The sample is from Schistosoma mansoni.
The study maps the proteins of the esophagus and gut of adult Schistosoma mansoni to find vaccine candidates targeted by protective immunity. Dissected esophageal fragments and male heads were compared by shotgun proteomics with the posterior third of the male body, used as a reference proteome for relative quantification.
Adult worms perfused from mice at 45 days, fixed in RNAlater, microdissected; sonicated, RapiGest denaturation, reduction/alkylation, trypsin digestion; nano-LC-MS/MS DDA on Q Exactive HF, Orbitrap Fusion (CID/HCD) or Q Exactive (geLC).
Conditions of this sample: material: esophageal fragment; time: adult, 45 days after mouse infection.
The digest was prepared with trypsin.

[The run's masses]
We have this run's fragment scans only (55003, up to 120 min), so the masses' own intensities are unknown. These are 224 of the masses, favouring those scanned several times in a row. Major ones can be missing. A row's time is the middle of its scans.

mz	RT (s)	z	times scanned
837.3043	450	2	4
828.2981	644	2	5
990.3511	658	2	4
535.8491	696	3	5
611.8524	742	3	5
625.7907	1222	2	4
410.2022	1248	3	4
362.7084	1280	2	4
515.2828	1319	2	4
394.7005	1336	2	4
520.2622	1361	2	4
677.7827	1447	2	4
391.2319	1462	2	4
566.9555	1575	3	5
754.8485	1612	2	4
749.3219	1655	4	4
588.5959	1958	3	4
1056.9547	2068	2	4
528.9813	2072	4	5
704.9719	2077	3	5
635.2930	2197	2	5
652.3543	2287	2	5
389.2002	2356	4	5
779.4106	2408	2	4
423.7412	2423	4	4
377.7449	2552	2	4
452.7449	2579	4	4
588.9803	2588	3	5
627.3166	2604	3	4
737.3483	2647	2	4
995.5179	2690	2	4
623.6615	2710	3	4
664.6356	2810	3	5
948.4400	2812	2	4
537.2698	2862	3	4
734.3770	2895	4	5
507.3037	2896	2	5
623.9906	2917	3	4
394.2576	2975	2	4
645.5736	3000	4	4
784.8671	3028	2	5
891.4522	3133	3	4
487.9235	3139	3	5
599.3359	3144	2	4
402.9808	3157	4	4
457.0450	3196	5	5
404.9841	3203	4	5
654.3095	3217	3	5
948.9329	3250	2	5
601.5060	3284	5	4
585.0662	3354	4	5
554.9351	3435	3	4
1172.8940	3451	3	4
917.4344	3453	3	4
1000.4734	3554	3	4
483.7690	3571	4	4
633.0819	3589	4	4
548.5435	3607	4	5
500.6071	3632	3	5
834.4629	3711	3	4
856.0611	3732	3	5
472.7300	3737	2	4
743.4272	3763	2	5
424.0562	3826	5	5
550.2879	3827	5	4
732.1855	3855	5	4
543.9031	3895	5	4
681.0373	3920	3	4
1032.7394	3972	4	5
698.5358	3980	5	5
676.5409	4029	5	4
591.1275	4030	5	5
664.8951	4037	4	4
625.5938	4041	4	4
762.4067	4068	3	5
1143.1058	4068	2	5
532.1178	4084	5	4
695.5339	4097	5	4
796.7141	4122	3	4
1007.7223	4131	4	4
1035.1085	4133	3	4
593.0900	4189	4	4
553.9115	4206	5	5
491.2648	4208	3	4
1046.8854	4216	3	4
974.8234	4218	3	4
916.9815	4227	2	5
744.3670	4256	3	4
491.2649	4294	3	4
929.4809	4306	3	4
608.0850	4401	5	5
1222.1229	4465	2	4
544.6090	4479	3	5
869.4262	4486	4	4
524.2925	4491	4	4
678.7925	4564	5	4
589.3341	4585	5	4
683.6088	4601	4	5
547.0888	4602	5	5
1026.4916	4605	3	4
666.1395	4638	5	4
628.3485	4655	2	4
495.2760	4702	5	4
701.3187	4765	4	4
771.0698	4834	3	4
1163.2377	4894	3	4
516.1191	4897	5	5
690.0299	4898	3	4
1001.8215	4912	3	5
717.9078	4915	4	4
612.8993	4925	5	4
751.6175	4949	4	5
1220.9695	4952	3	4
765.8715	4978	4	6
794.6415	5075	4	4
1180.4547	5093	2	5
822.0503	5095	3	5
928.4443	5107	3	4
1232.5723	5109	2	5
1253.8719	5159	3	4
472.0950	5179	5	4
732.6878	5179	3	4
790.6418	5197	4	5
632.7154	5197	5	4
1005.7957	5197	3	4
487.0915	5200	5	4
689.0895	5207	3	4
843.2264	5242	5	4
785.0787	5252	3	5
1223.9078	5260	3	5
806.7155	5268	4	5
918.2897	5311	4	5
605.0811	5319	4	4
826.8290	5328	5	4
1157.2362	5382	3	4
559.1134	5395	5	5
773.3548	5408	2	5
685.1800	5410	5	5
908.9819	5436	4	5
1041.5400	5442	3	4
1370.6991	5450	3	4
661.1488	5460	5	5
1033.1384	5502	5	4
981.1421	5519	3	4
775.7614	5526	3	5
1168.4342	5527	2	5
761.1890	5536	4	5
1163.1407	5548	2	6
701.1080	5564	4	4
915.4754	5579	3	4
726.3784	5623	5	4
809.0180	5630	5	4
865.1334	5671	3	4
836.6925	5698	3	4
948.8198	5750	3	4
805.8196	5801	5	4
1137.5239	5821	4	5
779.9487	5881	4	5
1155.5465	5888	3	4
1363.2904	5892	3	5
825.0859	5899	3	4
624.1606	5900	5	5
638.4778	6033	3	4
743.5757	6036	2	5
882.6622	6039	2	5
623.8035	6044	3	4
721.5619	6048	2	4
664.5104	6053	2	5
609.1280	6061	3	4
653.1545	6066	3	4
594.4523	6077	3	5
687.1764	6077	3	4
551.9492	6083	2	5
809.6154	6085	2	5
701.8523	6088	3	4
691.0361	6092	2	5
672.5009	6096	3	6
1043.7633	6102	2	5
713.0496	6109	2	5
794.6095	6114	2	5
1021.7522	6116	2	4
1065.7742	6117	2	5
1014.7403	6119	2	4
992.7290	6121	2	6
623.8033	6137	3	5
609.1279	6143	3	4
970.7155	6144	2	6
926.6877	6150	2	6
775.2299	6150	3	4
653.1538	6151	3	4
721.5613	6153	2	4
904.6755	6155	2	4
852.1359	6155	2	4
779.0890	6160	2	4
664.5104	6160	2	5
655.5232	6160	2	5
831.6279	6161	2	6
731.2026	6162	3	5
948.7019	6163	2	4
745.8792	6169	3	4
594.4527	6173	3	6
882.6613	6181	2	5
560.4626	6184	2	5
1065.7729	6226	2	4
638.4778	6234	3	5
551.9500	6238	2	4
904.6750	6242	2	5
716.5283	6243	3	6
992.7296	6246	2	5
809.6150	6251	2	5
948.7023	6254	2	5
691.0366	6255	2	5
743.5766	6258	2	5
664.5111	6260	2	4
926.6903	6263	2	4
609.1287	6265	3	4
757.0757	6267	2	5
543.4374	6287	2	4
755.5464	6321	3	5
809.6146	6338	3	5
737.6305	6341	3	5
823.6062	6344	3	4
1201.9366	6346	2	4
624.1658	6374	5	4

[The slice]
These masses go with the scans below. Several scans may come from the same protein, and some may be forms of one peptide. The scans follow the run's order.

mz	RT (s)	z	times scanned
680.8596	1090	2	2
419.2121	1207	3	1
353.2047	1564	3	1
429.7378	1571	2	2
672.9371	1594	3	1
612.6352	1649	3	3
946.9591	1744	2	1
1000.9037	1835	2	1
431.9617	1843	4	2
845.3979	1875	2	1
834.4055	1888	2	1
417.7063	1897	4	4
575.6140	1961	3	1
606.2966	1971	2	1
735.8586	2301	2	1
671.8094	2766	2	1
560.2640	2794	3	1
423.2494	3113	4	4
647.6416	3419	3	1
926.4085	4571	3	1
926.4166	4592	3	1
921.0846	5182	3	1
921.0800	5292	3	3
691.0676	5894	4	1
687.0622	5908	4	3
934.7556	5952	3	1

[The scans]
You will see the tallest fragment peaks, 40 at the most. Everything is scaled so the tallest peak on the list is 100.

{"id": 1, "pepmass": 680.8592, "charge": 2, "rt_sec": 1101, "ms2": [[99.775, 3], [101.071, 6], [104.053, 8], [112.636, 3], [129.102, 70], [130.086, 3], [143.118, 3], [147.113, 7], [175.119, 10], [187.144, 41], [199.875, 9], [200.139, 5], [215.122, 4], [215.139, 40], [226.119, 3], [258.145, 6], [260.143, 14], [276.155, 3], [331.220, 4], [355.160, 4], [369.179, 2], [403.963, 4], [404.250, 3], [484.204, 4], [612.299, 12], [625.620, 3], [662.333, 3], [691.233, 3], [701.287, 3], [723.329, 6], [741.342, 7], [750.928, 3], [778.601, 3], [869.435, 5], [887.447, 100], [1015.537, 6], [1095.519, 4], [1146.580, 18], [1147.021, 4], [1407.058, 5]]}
Best match: TLMKPQEEKEK
Reliability: 99%
From: Glutathione S-transferase class-mu 28 kDa isozyme (GST28, P09792)
What each peak is: 887.447 -> y7, 129.102 -> y1-H2O, 187.144 -> a2, 215.139 -> b2, 1146.580 -> y9, 260.143 -> int(MK), 612.299 -> int(PQEEK), 104.053 -> Imm-M, 147.113 -> y1, 741.342 -> int(PQEEKE), 101.071 -> Imm-Q, 258.145 -> y2-H2O, 1015.537 -> y8, 869.435 -> y7-H2O, 484.204 -> int(PQEE), 355.160 -> int(PQE), 226.119 -> int(PQ), 662.333 -> y5, 130.086 -> y1-NH3, 276.155 -> y2, 404.250 -> y3

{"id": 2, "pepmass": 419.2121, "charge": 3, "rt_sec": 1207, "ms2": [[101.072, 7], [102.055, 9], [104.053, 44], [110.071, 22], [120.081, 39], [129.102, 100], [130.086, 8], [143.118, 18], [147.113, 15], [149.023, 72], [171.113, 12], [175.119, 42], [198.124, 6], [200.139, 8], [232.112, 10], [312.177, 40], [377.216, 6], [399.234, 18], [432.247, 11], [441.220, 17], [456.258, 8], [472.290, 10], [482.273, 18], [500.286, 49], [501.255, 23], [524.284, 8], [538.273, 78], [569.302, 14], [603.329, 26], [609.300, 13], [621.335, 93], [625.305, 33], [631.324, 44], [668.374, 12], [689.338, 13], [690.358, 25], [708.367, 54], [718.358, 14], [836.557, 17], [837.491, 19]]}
Best match: RIETMSPEHR
Reliability: 99%
From: Transmembrane ascorbate-dependent reductase CYB561 (G4VEX7)
What each peak is: 538.273 -> y4, 500.286 -> b4, 104.053 -> Imm-M, 631.324 -> b5, 175.119 -> y1, 312.177 -> y2, 625.305 -> y5, 603.329 -> a5, 690.358 -> a6, 110.071 -> Imm-H, 399.234 -> b3, 482.273 -> b4-H2O, 441.220 -> y3, 718.358 -> b6, 472.290 -> a4, 102.055 -> Imm-E

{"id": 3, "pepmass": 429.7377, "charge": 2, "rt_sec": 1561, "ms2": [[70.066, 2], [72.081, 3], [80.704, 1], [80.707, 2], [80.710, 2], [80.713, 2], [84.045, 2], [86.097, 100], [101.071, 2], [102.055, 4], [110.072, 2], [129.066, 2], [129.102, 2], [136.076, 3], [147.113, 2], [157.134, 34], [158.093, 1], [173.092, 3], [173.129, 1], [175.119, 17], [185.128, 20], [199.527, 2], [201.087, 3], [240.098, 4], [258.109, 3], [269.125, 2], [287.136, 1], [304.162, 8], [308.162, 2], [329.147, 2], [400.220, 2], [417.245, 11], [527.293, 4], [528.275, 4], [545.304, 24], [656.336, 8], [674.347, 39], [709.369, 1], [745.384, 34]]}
Best match: LAEQLER
Reliability: 70%
Other possibilities: IAEQIER (30%)
From: 14-3-3 epsilon (Q9U491)
What each peak is (top candidate): 86.097 -> Imm-L/I, 674.347 -> y5, 745.384 -> y6, 157.134 -> a2, 545.304 -> y4, 185.128 -> b2, 175.119 -> y1, 417.245 -> y3, 304.162 -> y2, 656.336 -> y5-H2O, 102.055 -> Imm-E, 240.098 -> int(EQ-H2O), 528.275 -> y4-NH3, 527.293 -> y4-H2O, 201.087 -> int(AE), 258.109 -> int(EQ), 173.092 -> int(AE-CO), 84.045 -> Imm-E-H2O, 400.220 -> y3-NH3, 329.147 -> int(AEQ), 101.071 -> Imm-Q, 287.136 -> y2-NH3, 158.093 -> y1-NH3

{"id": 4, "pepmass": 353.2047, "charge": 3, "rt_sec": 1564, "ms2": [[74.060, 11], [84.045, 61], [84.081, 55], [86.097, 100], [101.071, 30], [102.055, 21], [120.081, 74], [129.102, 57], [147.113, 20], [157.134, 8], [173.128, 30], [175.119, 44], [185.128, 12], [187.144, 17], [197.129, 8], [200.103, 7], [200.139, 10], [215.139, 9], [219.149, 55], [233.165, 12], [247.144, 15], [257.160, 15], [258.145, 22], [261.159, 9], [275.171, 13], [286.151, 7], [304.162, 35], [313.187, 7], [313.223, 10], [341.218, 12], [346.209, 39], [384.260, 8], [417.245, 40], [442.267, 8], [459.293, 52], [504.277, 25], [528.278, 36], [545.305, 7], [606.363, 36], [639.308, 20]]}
Best match: AKLAEQLER
Reliability: 99%
From: 14-3-3 epsilon (Q9U491)
What each peak is: 86.097 -> Imm-L/I, 84.045 -> Imm-E-H2O, 84.081 -> Imm-K-NH3, 175.119 -> y1, 417.245 -> y3, 528.278 -> y4-NH3, 304.162 -> y2, 101.071 -> Imm-Q, 102.055 -> Imm-E, 313.223 -> b3, 200.139 -> b2, 442.267 -> int(KLAE), 384.260 -> b4, 286.151 -> y2-H2O, 545.305 -> y4

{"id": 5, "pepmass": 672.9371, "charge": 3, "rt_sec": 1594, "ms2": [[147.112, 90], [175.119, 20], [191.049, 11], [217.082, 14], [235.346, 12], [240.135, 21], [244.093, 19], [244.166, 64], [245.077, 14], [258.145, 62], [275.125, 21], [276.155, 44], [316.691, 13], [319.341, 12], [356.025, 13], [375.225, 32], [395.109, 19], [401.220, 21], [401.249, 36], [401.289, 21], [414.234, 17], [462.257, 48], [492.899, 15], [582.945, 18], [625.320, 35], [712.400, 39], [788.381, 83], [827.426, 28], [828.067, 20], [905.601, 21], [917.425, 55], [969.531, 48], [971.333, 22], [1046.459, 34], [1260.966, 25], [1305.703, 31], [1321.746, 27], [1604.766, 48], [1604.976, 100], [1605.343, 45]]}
Best match: HHM(ox)M(ox)GETDEEYYSVEK
Reliability: 99%
From: Glutathione S-transferase class-mu 28 kDa isozyme (GST28, P09792)
What each peak is: 147.112 -> y1, 788.381 -> y6, 258.145 -> y2-H2O, 917.425 -> y7, 462.257 -> y4, 276.155 -> y2, 625.320 -> y5, 1046.459 -> y8, 375.225 -> y3, 971.333 -> b8, 275.125 -> b2

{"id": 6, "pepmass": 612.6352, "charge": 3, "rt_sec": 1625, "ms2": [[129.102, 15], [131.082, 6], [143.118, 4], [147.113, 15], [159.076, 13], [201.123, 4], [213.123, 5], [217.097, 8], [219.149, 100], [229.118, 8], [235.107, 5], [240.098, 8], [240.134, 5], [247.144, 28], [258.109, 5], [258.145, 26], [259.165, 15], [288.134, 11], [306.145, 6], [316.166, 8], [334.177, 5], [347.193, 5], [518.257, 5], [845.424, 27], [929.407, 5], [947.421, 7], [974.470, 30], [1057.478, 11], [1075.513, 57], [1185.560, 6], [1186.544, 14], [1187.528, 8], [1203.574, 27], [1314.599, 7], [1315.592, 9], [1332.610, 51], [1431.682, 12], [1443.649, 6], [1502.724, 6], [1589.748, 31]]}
Best match: VFSAVEQTEGNRGNAEK
Reliability: 99%
From: 14-3-3 epsilon (Q9U491)
What each peak is: 219.149 -> a2, 1075.513 -> y10, 1332.610 -> y12, 1589.748 -> y15, 974.470 -> y9, 247.144 -> b2, 1203.574 -> y11, 845.424 -> y8, 258.145 -> y2-H2O, 147.113 -> y1, 129.102 -> y1-H2O, 1186.544 -> y11-NH3, 159.076 -> int(SA), 1431.682 -> y13, 288.134 -> int(FSA-H2O), 1315.592 -> y12-NH3, 229.118 -> int(VE), 316.166 -> b3-H2O, 217.097 -> int(FS-H2O), 240.098 -> int(EQ-H2O), 1314.599 -> y12-H2O, 1185.560 -> y11-H2O, 1502.724 -> y14, 131.082 -> int(SA-CO), 306.145 -> int(FSA), 347.193 -> y3, 258.109 -> int(EQ), 235.107 -> int(FS), 334.177 -> b3, 518.257 -> y5, 201.123 -> int(VE-CO)

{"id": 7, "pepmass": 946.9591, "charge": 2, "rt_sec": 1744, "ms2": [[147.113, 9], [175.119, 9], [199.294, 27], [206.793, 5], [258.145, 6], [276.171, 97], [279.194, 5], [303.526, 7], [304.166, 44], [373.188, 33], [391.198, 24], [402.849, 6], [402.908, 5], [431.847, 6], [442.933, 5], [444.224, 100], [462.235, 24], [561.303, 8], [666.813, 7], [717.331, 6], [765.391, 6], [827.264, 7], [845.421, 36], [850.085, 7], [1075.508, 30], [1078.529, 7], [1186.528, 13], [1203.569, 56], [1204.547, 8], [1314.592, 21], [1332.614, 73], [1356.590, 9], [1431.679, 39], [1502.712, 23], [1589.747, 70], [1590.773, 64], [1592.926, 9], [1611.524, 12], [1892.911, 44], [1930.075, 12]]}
Relative to scan 6, this peptide measures about 57.02 Da heavier. Shared peaks include scan 6's y1, y8, y10, y11, y12, y13, y14 and y15. Shifted by that mass: that scan's b2 to 304.166, b3 to 391.198.
Best match: (cam)-VFSAVEQTEGNRGNAEK
Reliability: 65%
From: 14-3-3 epsilon (Q9U491), if the peptide is right
What each peak is: 444.224 -> b4-H2O, 276.171 -> a2, 1332.614 -> y12, 1589.747 -> y15, 1203.569 -> y11, 304.166 -> b2, 1892.911 -> parent, 1431.679 -> y13, 845.421 -> y8, 373.188 -> b3-H2O, 1075.508 -> y10, 391.198 -> b3, 462.235 -> b4, 1502.712 -> y14, 1314.592 -> y12-H2O, 147.113 -> y1, 561.303 -> b5, 666.813 -> y12++, 258.145 -> y2-H2O

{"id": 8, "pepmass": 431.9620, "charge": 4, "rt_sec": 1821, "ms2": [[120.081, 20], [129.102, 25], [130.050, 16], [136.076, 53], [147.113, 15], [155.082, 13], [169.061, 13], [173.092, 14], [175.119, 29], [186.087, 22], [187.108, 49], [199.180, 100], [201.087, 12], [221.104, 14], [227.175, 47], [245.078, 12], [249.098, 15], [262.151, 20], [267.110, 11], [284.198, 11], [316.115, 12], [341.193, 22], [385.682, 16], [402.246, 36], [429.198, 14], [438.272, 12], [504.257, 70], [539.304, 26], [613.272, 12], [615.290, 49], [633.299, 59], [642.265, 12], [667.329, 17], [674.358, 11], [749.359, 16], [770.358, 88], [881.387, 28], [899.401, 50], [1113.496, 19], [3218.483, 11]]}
Best match: LIGQAEDVEHEYH(cam)K
Reliability: 90%
From: Glutathione S-transferase class-mu 28 kDa isozyme (GST28, P09792)
What each peak is: 199.180 -> a2, 770.358 -> y5, 504.257 -> y3, 633.299 -> y4, 136.076 -> Imm-Y, 899.401 -> y6, 615.290 -> y4-H2O, 227.175 -> b2, 881.387 -> y6-H2O, 129.102 -> y1-H2O, 186.087 -> int(GQ), 341.193 -> y2, 1113.496 -> y8, 385.682 -> y5++, 249.098 -> int(EH-H2O), 147.113 -> y1, 173.092 -> int(AE-CO), 245.078 -> int(ED), 316.115 -> int(AED), 201.087 -> int(AE), 267.110 -> int(EH), 284.198 -> b3

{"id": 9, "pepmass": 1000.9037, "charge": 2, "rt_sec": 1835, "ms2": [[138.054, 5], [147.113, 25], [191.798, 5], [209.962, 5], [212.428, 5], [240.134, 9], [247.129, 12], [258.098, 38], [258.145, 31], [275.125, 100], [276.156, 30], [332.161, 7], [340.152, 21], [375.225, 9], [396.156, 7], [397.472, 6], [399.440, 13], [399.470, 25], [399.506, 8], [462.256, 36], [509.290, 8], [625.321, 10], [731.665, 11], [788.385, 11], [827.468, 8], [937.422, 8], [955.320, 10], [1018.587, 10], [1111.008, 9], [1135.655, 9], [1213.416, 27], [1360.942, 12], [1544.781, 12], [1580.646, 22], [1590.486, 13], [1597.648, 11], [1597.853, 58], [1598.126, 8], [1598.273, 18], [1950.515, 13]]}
Compared with scan 5, this peptide measures about 16.00 Da lighter. Shared peaks include scan 5's b2, y1, y2, y3, y4, y5 and y6.
Best match: HHMM(ox)GETDEEYYSVEK
Reliability: 70%
Other possibilities: HHM(ox)MGETDEEYYSVEK (20%)
From: Glutathione S-transferase class-mu 28 kDa isozyme (GST28, P09792)
What each peak is (top candidate): 275.125 -> b2, 462.256 -> y4, 258.145 -> y2-H2O, 276.156 -> y2, 1213.416 -> b10, 147.113 -> y1, 247.129 -> a2, 788.385 -> y6, 625.321 -> y5, 375.225 -> y3

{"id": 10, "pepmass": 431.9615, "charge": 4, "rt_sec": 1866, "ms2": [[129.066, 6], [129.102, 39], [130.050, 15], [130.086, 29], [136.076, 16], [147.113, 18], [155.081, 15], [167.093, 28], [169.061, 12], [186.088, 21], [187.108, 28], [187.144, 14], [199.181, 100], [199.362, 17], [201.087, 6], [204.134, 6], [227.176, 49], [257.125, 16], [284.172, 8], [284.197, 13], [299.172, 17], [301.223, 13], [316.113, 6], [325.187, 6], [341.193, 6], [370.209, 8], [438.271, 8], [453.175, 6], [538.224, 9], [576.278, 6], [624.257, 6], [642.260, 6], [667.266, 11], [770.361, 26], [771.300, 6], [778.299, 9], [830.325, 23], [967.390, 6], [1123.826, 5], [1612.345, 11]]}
Best match: LIGQAEDVEH(cam)EYHK
Reliability: 35%
From: Glutathione S-transferase class-mu 28 kDa isozyme (GST28, P09792), if the peptide is right
What each peak is: 199.181 -> a2, 227.176 -> b2, 129.102 -> y1-H2O, 130.086 -> y1-NH3, 770.361 -> y5, 186.088 -> int(GQ), 147.113 -> y1, 299.172 -> int(IGQ), 136.076 -> Imm-Y, 257.125 -> int(GQA), 284.197 -> b3, 538.224 -> int(DVEH(cam)), 370.209 -> int(IGQA), 284.172 -> y2, 201.087 -> int(AE), 624.257 -> int(H(cam)EYH), 316.113 -> int(AED), 453.175 -> int(EH(cam)E), 576.278 -> y4

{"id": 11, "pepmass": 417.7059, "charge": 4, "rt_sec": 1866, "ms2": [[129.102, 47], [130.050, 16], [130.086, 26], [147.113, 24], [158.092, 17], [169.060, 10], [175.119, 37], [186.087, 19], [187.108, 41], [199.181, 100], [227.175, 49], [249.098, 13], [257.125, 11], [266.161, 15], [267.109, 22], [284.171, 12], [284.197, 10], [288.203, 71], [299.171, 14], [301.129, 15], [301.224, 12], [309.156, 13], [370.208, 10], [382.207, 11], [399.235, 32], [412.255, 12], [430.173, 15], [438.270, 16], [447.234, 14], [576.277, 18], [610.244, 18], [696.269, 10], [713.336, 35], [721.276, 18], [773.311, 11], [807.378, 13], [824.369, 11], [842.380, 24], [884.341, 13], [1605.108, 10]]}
Against scan 8, the neutral mass is about 57.02 Da lighter. Shared peaks include scan 8's b2, b3 and y1. Shifted by that mass: that scan's y2 to 284.171, y3 to 447.234, y4 to 576.277, y5 to 713.336, y6 to 842.380.
Best match: LIGQAEDVEHEYHK
Reliability: 99%
From: Glutathione S-transferase class-mu 28 kDa isozyme (GST28, P09792)
What each peak is: 199.181 -> a2, 227.175 -> b2, 129.102 -> y1-H2O, 713.336 -> y5, 130.086 -> y1-NH3, 147.113 -> y1, 842.380 -> y6, 576.277 -> y4, 266.161 -> y2-H2O, 430.173 -> int(HEY), 447.234 -> y3, 299.171 -> int(IGQ), 284.171 -> y2, 412.255 -> b4, 824.369 -> y6-H2O, 257.125 -> int(GQA), 284.197 -> b3, 370.208 -> int(IGQA)

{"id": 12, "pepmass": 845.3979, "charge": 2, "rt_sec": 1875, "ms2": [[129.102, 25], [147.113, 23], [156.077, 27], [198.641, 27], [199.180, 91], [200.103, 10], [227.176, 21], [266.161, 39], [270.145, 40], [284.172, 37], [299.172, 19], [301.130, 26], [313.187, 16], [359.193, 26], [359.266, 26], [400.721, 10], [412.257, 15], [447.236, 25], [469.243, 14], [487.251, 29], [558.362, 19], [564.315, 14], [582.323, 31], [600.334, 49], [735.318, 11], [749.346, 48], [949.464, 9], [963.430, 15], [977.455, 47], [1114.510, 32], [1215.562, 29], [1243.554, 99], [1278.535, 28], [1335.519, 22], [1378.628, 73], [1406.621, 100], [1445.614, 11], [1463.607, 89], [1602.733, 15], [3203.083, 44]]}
Relative to scan 11, this peptide measures about 21.99 Da heavier. Recurring here: scan 11's b2, b4, y1, y2 and y3.
Best match: LIGQAEDVEHEYHK plus a sodium ion in place of a proton (+21.982 Da), site not determined
Reliability: 90%
From: Glutathione S-transferase class-mu 28 kDa isozyme (GST28, P09792)
What each peak is: 1406.621 -> b12, 1243.554 -> b11, 199.180 -> a2, 1463.607 -> y12, 1378.628 -> a12, 749.346 -> b7, 977.455 -> b9, 266.161 -> y2-H2O, 284.172 -> y2, 1114.510 -> b10, 1215.562 -> a11, 1278.535 -> y10, 301.130 -> int(YH), 129.102 -> y1-H2O, 447.236 -> y3, 147.113 -> y1, 227.176 -> b2, 299.172 -> int(IGQ), 412.257 -> b4, 1445.614 -> y12-H2O, 200.103 -> int(QA), 949.464 -> a9

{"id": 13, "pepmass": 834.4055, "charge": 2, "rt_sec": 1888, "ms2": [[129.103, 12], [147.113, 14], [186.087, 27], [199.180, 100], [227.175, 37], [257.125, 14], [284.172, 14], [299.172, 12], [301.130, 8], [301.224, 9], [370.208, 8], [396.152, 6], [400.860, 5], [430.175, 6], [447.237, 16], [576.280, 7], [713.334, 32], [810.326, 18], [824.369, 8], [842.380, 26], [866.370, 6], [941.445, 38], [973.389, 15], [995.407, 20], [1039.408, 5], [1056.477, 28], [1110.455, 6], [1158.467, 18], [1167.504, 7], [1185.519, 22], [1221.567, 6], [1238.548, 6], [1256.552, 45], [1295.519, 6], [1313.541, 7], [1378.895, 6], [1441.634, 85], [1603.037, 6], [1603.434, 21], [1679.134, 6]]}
The same neutral mass as scan 11, at another charge and at about the same time. Recurring here: scan 11's b2, y1, y2, y3, y4, y5 and y6.
Best match: LIGQAEDVEHEYHK
Reliability: 99%
From: Glutathione S-transferase class-mu 28 kDa isozyme (GST28, P09792)
What each peak is: 199.180 -> a2, 1441.634 -> y12, 1256.552 -> y10, 941.445 -> y7, 227.175 -> b2, 713.334 -> y5, 1056.477 -> y8, 186.087 -> int(GQ), 842.380 -> y6, 1185.519 -> y9, 447.237 -> y3, 257.125 -> int(GQA), 147.113 -> y1, 284.172 -> y2, 129.103 -> y1-H2O, 299.172 -> int(IGQ), 370.208 -> int(IGQA), 824.369 -> y6-H2O, 301.130 -> int(YH), 576.280 -> y4, 1167.504 -> y9-H2O, 1238.548 -> y10-H2O, 1221.567 -> b11, 430.175 -> int(HEY), 396.152 -> int(EHE)

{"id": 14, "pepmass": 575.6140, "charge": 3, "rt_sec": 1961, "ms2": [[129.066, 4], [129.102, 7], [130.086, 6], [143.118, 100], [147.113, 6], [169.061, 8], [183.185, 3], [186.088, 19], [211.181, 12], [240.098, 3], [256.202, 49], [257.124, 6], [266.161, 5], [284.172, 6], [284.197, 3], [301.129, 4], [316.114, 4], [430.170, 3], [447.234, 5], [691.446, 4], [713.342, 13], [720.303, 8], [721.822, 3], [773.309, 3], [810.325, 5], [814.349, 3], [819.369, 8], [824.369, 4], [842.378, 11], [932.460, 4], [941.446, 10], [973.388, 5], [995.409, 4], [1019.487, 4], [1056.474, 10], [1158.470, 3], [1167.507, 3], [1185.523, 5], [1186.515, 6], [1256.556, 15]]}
Compared with scan 13, this peptide measures about 57.02 Da heavier. Recurring here: that scan's y2, y3, y5, y6, y7, y8, y9 and y10. Moved by the same mass: that scan's b2 to 284.197.
Best match: (cam)-LIGQAEDVEHEYHK
Reliability: 70%
From: Glutathione S-transferase class-mu 28 kDa isozyme (GST28, P09792), if the peptide is right
What each peak is: 143.118 -> a1, 256.202 -> a2, 186.088 -> int(GQ), 1256.556 -> y10, 713.342 -> y5, 842.378 -> y6, 1056.474 -> y8, 941.446 -> y7, 129.102 -> y1-H2O, 147.113 -> y1, 257.124 -> int(GQA), 284.172 -> y2, 130.086 -> y1-NH3, 266.161 -> y2-H2O, 447.234 -> y3, 1185.523 -> y9, 301.129 -> int(YH), 316.114 -> int(AED), 824.369 -> y6-H2O, 1167.507 -> y9-H2O, 430.170 -> int(HEY), 284.197 -> b2

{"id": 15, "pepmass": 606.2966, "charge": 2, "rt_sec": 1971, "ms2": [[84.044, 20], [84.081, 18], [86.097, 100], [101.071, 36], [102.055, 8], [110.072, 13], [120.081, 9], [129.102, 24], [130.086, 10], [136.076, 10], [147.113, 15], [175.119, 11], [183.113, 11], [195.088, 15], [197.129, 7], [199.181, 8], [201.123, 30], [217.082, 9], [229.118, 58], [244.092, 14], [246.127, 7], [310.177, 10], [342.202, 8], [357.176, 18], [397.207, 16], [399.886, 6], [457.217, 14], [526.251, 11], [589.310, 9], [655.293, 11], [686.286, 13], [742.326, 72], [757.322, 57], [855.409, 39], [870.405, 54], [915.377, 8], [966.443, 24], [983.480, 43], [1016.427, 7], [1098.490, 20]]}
Best match: LDQLSEESYK
Reliability: 90%
From: 14-3-3 epsilon (Q9U491)
What each peak is: 86.097 -> Imm-L/I, 742.326 -> y6, 229.118 -> b2, 855.409 -> y7, 101.071 -> Imm-Q, 201.123 -> a2, 129.102 -> y1-H2O, 966.443 -> y8-NH3, 1098.490 -> y9, 84.044 -> Imm-E-H2O, 357.176 -> b3, 84.081 -> Imm-K-NH3, 397.207 -> y3, 147.113 -> y1, 244.092 -> int(DQ), 526.251 -> y4, 655.293 -> y5, 130.086 -> y1-NH3, 310.177 -> y2, 136.076 -> Imm-Y, 217.082 -> int(SE), 102.055 -> Imm-E

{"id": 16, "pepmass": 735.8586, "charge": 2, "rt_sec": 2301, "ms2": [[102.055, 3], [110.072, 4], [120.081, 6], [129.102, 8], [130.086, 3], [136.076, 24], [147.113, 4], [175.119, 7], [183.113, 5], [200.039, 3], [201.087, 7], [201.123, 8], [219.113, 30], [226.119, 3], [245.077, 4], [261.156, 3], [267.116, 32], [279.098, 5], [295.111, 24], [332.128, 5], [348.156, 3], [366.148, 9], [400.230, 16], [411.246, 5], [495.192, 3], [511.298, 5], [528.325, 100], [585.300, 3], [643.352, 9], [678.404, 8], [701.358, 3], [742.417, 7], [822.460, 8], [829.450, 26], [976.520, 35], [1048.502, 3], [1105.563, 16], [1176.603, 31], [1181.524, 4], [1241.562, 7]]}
Best match: YMAEFSVDPQRK
Reliability: 99%
From: 14-3-3 epsilon (Q9U491)
What each peak is: 528.325 -> y4, 976.520 -> y8, 267.116 -> a2, 1176.603 -> y10, 829.450 -> y7, 295.111 -> b2, 136.076 -> Imm-Y, 1105.563 -> y9, 366.148 -> b3, 643.352 -> y5, 129.102 -> y1-H2O, 201.087 -> int(AE), 742.417 -> y6, 120.081 -> Imm-F, 511.298 -> y4-NH3, 332.128 -> int(MAE), 147.113 -> y1, 348.156 -> int(AEF), 495.192 -> b4, 226.119 -> int(PQ), 102.055 -> Imm-E, 130.086 -> y1-NH3

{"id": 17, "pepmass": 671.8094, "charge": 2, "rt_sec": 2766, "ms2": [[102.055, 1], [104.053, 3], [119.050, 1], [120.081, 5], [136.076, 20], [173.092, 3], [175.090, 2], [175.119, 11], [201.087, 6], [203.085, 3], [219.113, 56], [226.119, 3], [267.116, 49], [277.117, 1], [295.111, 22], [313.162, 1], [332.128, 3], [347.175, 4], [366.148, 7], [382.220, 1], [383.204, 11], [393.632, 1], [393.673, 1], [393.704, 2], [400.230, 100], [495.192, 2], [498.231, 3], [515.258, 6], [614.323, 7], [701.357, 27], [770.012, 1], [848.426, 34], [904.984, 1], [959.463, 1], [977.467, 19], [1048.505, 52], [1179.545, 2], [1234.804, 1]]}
Relative to scan 16, the neutral mass is about 128.10 Da lighter. Recurring here: that scan's b2, b3 and b4. Shifted by that mass: that scan's y4 to 400.230 (y3 here), y5 to 515.258 (y4 here), y6 to 614.323 (y5 here), y7 to 701.357 (y6 here), y8 to 848.426 (y7 here).
Best match: YMAEFSVDPQR
Reliability: 99%
From: 14-3-3 epsilon (Q9U491)
What each peak is: 400.230 -> y3, 1048.505 -> y9, 267.116 -> a2, 848.426 -> y7, 701.357 -> y6, 295.111 -> b2, 136.076 -> Imm-Y, 977.467 -> y8, 383.204 -> y3-NH3, 175.119 -> y1, 614.323 -> y5, 366.148 -> b3, 515.258 -> y4, 201.087 -> int(AE), 120.081 -> Imm-F, 332.128 -> int(MAE), 104.053 -> Imm-M, 203.085 -> int(MA), 173.092 -> int(AE-CO), 226.119 -> int(PQ), 498.231 -> y4-NH3, 1179.545 -> y10, 495.192 -> b4, 175.090 -> int(MA-CO), 382.220 -> y3-H2O, 959.463 -> y8-H2O, 102.055 -> Imm-E, 277.117 -> int(EF)

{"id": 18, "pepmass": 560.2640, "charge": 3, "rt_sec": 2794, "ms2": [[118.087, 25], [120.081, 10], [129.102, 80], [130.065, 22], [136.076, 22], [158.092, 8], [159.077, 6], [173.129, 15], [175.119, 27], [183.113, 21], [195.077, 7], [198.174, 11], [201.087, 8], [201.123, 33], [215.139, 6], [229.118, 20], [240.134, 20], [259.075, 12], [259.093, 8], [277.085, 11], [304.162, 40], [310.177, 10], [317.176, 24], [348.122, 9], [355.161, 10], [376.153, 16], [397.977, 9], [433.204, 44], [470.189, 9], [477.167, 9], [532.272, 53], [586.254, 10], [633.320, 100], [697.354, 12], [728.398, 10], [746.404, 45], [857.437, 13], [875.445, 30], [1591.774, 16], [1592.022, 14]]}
Best match: EVVEM(ox)AEELTVEER
Reliability: 99%
From: 14-3-3 epsilon (Q9U491)
What each peak is: 633.320 -> y5, 532.272 -> y4, 746.404 -> y6, 433.204 -> y3, 304.162 -> y2, 201.123 -> a2, 875.445 -> y7, 175.119 -> y1, 229.118 -> b2, 376.153 -> int(VEM(ox)), 857.437 -> y7-H2O, 259.075 -> int(EM(ox)-H2O), 277.085 -> int(EM(ox)), 728.398 -> y6-H2O, 310.177 -> b3-H2O, 586.254 -> b5-H2O, 477.167 -> int(EM(ox)AE), 348.122 -> int(EM(ox)A), 158.092 -> y1-NH3, 201.087 -> int(AE), 259.093 -> int(EE), 215.139 -> int(LT)

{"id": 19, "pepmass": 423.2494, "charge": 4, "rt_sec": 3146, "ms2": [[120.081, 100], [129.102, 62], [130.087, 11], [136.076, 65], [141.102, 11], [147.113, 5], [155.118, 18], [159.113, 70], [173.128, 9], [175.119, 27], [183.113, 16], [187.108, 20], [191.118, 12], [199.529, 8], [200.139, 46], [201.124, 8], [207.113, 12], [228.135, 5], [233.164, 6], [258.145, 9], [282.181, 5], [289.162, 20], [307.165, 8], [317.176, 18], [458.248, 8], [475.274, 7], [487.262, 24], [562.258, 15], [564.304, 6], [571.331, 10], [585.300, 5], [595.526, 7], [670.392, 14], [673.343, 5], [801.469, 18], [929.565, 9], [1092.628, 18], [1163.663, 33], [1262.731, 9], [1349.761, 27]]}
Best match: NLLSVAYKNVIGSRR
Reliability: 99%
From: 14-3-3 epsilon (Q9U491)
What each peak is: 136.076 -> Imm-Y, 200.139 -> a2, 1163.663 -> y10, 175.119 -> y1, 1349.761 -> y12, 801.469 -> y7, 1092.628 -> y9, 571.331 -> y5-NH3, 258.145 -> int(SVA), 1262.731 -> y11, 929.565 -> y8, 458.248 -> y4-NH3, 475.274 -> y4, 228.135 -> b2

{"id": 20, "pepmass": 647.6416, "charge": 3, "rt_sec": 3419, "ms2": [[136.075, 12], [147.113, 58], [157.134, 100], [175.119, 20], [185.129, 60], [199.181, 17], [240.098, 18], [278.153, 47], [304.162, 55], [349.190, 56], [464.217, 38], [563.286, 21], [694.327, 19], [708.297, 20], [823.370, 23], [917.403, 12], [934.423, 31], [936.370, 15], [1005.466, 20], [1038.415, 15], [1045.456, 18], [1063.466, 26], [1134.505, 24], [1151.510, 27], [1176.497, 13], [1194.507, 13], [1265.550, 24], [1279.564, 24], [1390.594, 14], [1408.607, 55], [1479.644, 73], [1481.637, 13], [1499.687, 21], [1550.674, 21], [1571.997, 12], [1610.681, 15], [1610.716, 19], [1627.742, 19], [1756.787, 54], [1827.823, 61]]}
Best match: LAEQLERYDEMVDAMK
Reliability: 99%
From: 14-3-3 epsilon (Q9U491)
What each peak is: 157.134 -> a2, 1827.823 -> y15, 185.129 -> b2, 147.113 -> y1, 349.190 -> y3, 1756.787 -> y14, 278.153 -> y2, 464.217 -> y4, 823.370 -> y7, 1499.687 -> y12, 563.286 -> y5, 694.327 -> y6, 1610.716 -> y13-NH3, 1627.742 -> y13, 136.075 -> Imm-Y

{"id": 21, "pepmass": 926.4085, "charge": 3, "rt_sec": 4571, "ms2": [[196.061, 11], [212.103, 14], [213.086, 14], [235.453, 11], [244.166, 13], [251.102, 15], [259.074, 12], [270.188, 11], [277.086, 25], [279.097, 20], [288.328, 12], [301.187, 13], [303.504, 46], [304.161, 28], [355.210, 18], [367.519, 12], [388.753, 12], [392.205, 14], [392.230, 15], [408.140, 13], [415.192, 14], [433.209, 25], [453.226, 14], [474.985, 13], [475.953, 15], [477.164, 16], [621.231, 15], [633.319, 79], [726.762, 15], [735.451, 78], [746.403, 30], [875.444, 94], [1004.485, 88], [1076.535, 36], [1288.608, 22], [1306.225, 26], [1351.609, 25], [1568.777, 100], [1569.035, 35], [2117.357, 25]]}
Best match: YDEMVDAM(ox)KEVVEM(ox)AEELTVEER
Reliability: 45%
Other possibilities: YDEM(ox)VDAMKEVVEM(ox)AEELTVEER (45%)
From: 14-3-3 epsilon (Q9U491)
What each peak is (top candidate): 875.444 -> y7, 1004.485 -> y8, 633.319 -> y5, 746.403 -> y6, 304.161 -> y2, 1351.609 -> y11, 279.097 -> b2, 477.164 -> int(EM(ox)AE), 251.102 -> a2, 415.192 -> y3-H2O, 408.140 -> b3

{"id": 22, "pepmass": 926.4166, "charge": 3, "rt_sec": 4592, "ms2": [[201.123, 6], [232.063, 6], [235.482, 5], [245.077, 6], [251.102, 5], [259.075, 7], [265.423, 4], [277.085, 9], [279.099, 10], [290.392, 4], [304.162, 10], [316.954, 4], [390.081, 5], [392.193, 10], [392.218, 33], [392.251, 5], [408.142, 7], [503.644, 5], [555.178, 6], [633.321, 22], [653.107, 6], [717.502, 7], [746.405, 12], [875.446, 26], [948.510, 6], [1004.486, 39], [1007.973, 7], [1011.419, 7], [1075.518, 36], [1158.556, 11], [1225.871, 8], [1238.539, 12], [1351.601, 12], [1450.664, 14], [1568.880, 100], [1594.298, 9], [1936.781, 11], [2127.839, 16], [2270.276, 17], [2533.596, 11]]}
Relative to scan 18, the neutral mass is about 1098.46 Da heavier. Recurring here: that scan's y2, y5, y6 and y7.
Best match: YDEM(ox)VDAMKEVVEM(ox)AEELTVEER
Reliability: 90%
Other possibilities: YDEMVDAM(ox)KEVVEM(ox)AEELTVEER (5%)
From: 14-3-3 epsilon (Q9U491)
What each peak is (top candidate): 1004.486 -> y8, 1075.518 -> y9, 875.446 -> y7, 633.321 -> y5, 1450.664 -> y12, 746.405 -> y6, 1351.601 -> y11, 279.099 -> b2, 304.162 -> y2, 408.142 -> b3, 555.178 -> b4, 251.102 -> a2

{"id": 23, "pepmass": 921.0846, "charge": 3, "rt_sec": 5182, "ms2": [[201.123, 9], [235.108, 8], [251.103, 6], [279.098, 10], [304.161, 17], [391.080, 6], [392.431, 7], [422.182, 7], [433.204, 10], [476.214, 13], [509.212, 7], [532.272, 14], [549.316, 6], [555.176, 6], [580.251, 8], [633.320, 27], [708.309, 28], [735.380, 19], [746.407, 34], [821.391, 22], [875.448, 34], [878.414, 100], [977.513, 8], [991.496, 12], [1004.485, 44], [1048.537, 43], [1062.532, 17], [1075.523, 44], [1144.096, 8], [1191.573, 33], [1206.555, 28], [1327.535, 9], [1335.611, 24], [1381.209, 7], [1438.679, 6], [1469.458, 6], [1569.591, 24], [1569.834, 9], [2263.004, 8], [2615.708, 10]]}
Against scan 22, the neutral mass is about 16.00 Da lighter. Recurring here: scan 22's b2, b4, y2, y5, y6, y7, y8 and y9. Shifted by that mass: that scan's y11 to 1335.611.
Best match: YDEM(ox)VDAMKEVVEMAEELTVEER
Reliability: 95%
From: 14-3-3 epsilon (Q9U491)
What each peak is: 1004.485 -> y8, 1075.523 -> y9, 746.407 -> y6, 875.448 -> y7, 1206.555 -> y10, 633.320 -> y5, 1335.611 -> y11, 304.161 -> y2, 532.272 -> y4, 279.098 -> b2, 433.204 -> y3, 201.123 -> int(TV), 555.176 -> b4, 251.103 -> a2
Another precursor seems to contribute: HNALLADIEAYGSTIEALGIQASSC(cam)R/3 at m/z 920.79, with 422.182 -> y3, 509.212 -> y4, 549.316 -> b5, 580.251 -> y5, 708.309 -> y6, 735.380 -> b7, 821.391 -> y7, 878.414 -> y8, 991.496 -> y9, 1048.537 -> b10, 1062.532 -> y10, 1191.573 -> y11

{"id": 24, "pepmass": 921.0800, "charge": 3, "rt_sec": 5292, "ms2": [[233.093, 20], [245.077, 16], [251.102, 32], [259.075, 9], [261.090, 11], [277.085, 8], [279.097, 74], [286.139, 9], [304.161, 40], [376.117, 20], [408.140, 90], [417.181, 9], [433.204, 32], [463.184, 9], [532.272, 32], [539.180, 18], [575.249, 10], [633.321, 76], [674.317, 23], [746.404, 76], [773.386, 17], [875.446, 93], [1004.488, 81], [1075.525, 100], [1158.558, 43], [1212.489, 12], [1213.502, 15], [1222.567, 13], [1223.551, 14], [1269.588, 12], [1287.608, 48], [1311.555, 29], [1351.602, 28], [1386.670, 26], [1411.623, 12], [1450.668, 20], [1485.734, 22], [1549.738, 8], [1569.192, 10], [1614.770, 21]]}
The same precursor as scan 23, but 2 min later. A modification may sit on another residue here, which would move the fragments between the two sites. Shared peaks include that scan's y2, y3, y4, y5, y6, y7, y8 and y9.
Best match: YDEMVDAMKEVVEM(ox)AEELTVEER
Reliability: 99%
From: 14-3-3 epsilon (Q9U491)
What each peak is: 1075.525 -> y9, 875.446 -> y7, 408.140 -> b3, 1004.488 -> y8, 633.321 -> y5, 746.404 -> y6, 279.097 -> b2, 1287.608 -> y11-CH4SO, 1158.558 -> y10-CH4SO, 304.161 -> y2, 532.272 -> y4, 433.204 -> y3, 251.102 -> a2, 1311.555 -> b11, 1351.602 -> y11, 1386.670 -> y12-CH4SO, 1485.734 -> y13-CH4SO, 376.117 -> int(DEM), 1450.668 -> y12, 539.180 -> b4, 245.077 -> int(DE), 1213.502 -> b10 M+1, 1222.567 -> y10, 1212.489 -> b10, 261.090 -> b2-H2O, 259.075 -> int(EM(ox)-H2O), 286.139 -> int(VDA), 417.181 -> int(MVDA), 1549.738 -> y13, 277.085 -> int(EM(ox))

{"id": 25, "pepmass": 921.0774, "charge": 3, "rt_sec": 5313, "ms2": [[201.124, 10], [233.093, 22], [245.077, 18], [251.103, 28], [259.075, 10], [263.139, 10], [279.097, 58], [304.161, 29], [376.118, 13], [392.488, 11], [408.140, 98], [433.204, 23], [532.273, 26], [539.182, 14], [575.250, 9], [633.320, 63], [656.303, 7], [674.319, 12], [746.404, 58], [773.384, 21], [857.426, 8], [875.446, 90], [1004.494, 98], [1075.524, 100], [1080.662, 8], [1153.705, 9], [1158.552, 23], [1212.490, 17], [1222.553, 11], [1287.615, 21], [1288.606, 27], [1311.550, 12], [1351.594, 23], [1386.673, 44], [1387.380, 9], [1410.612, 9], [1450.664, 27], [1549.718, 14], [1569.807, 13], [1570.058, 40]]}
Same precursor as scan 24 and at about the same time. Recurring here: that scan's y5, y6, y7, y8, y9, y10, y11 and y12.
Best match: YDEMVDAMKEVVEM(ox)AEELTVEER
Reliability: 99%
From: 14-3-3 epsilon (Q9U491)
What each peak is: 1075.524 -> y9, 408.140 -> b3, 1004.494 -> y8, 875.446 -> y7, 633.320 -> y5, 279.097 -> b2, 746.404 -> y6, 1386.673 -> y12-CH4SO, 304.161 -> y2, 251.103 -> a2, 1450.664 -> y12, 532.273 -> y4, 1351.594 -> y11, 433.204 -> y3, 245.077 -> int(DE), 1212.490 -> b10, 539.182 -> b4, 376.118 -> int(DEM), 1311.550 -> b11, 1222.553 -> y10, 201.124 -> int(TV), 1410.612 -> b12, 857.426 -> y7-H2O

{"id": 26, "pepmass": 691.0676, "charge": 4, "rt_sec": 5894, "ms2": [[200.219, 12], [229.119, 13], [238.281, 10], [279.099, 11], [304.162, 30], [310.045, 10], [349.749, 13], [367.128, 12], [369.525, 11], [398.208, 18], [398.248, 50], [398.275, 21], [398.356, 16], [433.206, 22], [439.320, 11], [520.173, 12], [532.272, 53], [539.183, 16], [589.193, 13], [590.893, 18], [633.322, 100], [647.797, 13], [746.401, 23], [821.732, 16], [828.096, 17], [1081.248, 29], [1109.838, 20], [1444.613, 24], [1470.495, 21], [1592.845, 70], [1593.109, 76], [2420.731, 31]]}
Same neutral mass as scan 23, in a different charge state, but 12 min later. A modification may sit on another residue here, which would move the fragments between the two sites. Shared peaks include scan 23's b2, y2, y3, y4, y5 and y6.
Best match: YDEMVDAMKEVVEM(ox)AEELTVEER
Reliability: 50%
Other possibilities: YDEMVDAM(ox)KEVVEMAEELTVEER (35%)
From: 14-3-3 epsilon (Q9U491)
What each peak is (top candidate): 633.322 -> y5, 532.272 -> y4, 304.162 -> y2, 746.401 -> y6, 433.206 -> y3, 539.183 -> b4, 279.099 -> b2

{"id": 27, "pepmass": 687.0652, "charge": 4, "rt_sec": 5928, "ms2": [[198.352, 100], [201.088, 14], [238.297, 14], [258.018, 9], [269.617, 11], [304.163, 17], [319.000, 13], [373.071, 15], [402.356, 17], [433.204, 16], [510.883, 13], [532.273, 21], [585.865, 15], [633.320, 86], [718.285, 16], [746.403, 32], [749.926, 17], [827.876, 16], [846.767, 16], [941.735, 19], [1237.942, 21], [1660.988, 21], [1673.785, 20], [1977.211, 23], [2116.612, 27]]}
Relative to scan 25, this peptide measures about 15.98 Da lighter. Recurring here: that scan's y2, y3, y4, y5 and y6.
Best match: YDEMVDAMKEVVEMAEELTVEER
Reliability: 60%
From: 14-3-3 epsilon (Q9U491), if the peptide is right
What each peak is: 633.320 -> y5, 746.403 -> y6, 532.273 -> y4, 304.163 -> y2, 433.204 -> y3

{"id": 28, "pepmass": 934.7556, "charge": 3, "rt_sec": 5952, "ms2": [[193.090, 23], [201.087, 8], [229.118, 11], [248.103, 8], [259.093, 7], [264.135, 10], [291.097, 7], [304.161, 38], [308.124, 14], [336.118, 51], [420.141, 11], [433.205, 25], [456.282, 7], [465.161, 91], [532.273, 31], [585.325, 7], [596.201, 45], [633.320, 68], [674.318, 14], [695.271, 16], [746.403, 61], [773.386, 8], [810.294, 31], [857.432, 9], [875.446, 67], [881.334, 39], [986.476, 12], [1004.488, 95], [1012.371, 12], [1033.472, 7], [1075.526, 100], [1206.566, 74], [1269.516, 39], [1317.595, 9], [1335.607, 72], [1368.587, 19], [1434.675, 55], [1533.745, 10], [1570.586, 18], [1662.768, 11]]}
Against scan 22, the neutral mass is about 25.02 Da heavier. The peaks in common include scan 22's y2, y5, y6, y7, y8 and y9.
Best match: (cam)-YDEMVDAMKEVVEMAEELTVEER
Reliability: 75%
From: 14-3-3 epsilon (Q9U491), if the peptide is right
What each peak is: 1075.526 -> y9, 1004.488 -> y8, 465.161 -> b3, 1206.566 -> y10, 1335.607 -> y11, 633.320 -> y5, 875.446 -> y7, 746.403 -> y6, 1434.675 -> y12, 336.118 -> b2, 596.201 -> b4, 881.334 -> b7, 1269.516 -> b10, 304.161 -> y2, 810.294 -> b6, 532.273 -> y4, 433.205 -> y3, 1368.587 -> b11, 695.271 -> b5, 308.124 -> a2, 1012.371 -> b8, 986.476 -> y8-H2O, 229.118 -> int(EV), 1533.745 -> y13, 857.432 -> y7-H2O, 1317.595 -> y11-H2O, 201.087 -> int(AE), 259.093 -> int(EE), 456.282 -> int(KEVV)

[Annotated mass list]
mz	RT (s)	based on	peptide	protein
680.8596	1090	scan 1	TLMKPQEEKEK	GST28
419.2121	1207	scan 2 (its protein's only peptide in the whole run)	RIETMSPEHR	Transmembrane ascorbate-dependent reductase CYB561 (G4VEX7) (rests on one peptide)
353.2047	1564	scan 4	AKLAEQLER	14-3-3 epsilon (Q9U491)
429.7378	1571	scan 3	LAEQLER (I or L uncertain)	14-3-3 epsilon (Q9U491)
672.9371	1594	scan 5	HHM(ox)M(ox)GETDEEYYSVEK	GST28
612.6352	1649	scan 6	VFSAVEQTEGNRGNAEK	14-3-3 epsilon (Q9U491)
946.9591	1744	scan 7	(cam)-VFSAVEQTEGNRGNAEK (uncertain)	14-3-3 epsilon (Q9U491), if the peptide is right
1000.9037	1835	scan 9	HHMM(ox)GETDEEYYSVEK (site uncertain)	GST28
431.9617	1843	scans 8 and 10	LIGQAEDVEHEYH(cam)K	GST28
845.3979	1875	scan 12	LIGQAEDVEHEYHK plus a sodium ion in place of a proton (+21.982 Da), site not determined	GST28
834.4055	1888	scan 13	LIGQAEDVEHEYHK	GST28
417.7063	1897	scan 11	LIGQAEDVEHEYHK	GST28
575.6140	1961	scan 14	(cam)-LIGQAEDVEHEYHK (uncertain)	GST28, if the peptide is right
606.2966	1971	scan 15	LDQLSEESYK	14-3-3 epsilon (Q9U491)
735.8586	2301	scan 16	YMAEFSVDPQRK	14-3-3 epsilon (Q9U491)
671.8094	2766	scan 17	YMAEFSVDPQR	14-3-3 epsilon (Q9U491)
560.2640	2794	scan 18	EVVEM(ox)AEELTVEER	14-3-3 epsilon (Q9U491)
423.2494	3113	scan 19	NLLSVAYKNVIGSRR	14-3-3 epsilon (Q9U491)
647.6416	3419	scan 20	LAEQLERYDEMVDAMK	14-3-3 epsilon (Q9U491)
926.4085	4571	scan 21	YDEMVDAM(ox)KEVVEM(ox)AEELTVEER (site uncertain)	14-3-3 epsilon (Q9U491)
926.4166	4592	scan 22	YDEM(ox)VDAMKEVVEM(ox)AEELTVEER (site uncertain)	14-3-3 epsilon (Q9U491)
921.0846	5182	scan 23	YDEM(ox)VDAMKEVVEMAEELTVEER	14-3-3 epsilon (Q9U491)
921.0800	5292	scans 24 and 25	YDEMVDAMKEVVEM(ox)AEELTVEER	14-3-3 epsilon (Q9U491)
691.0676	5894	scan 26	YDEMVDAMKEVVEM(ox)AEELTVEER (site uncertain)	14-3-3 epsilon (Q9U491)
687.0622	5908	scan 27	YDEMVDAMKEVVEMAEELTVEER (uncertain)	14-3-3 epsilon (Q9U491), if the peptide is right
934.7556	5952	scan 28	(cam)-YDEMVDAMKEVVEMAEELTVEER (uncertain)	14-3-3 epsilon (Q9U491), if the peptide is right

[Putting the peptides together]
- Scans 1, 5, 8, 9, 11, 12 and 13: 3 peptides of Glutathione S-transferase class-mu 28 kDa isozyme (GST28, P09792). These scans cover residues 82-122 of its 211 residues. Scans 10 and 14 may belong here too.
- Scans 3, 4, 6, 15, 16, 17, 18, 19, 20, 21, 22, 23, 24, 25 and 26: 10 peptides of 14-3-3 epsilon (Q9U491). These scans cover residues 11-57, 62-78, 131-142 and 206-215 of its 249 residues. Scans 7, 27 and 28 may belong here too.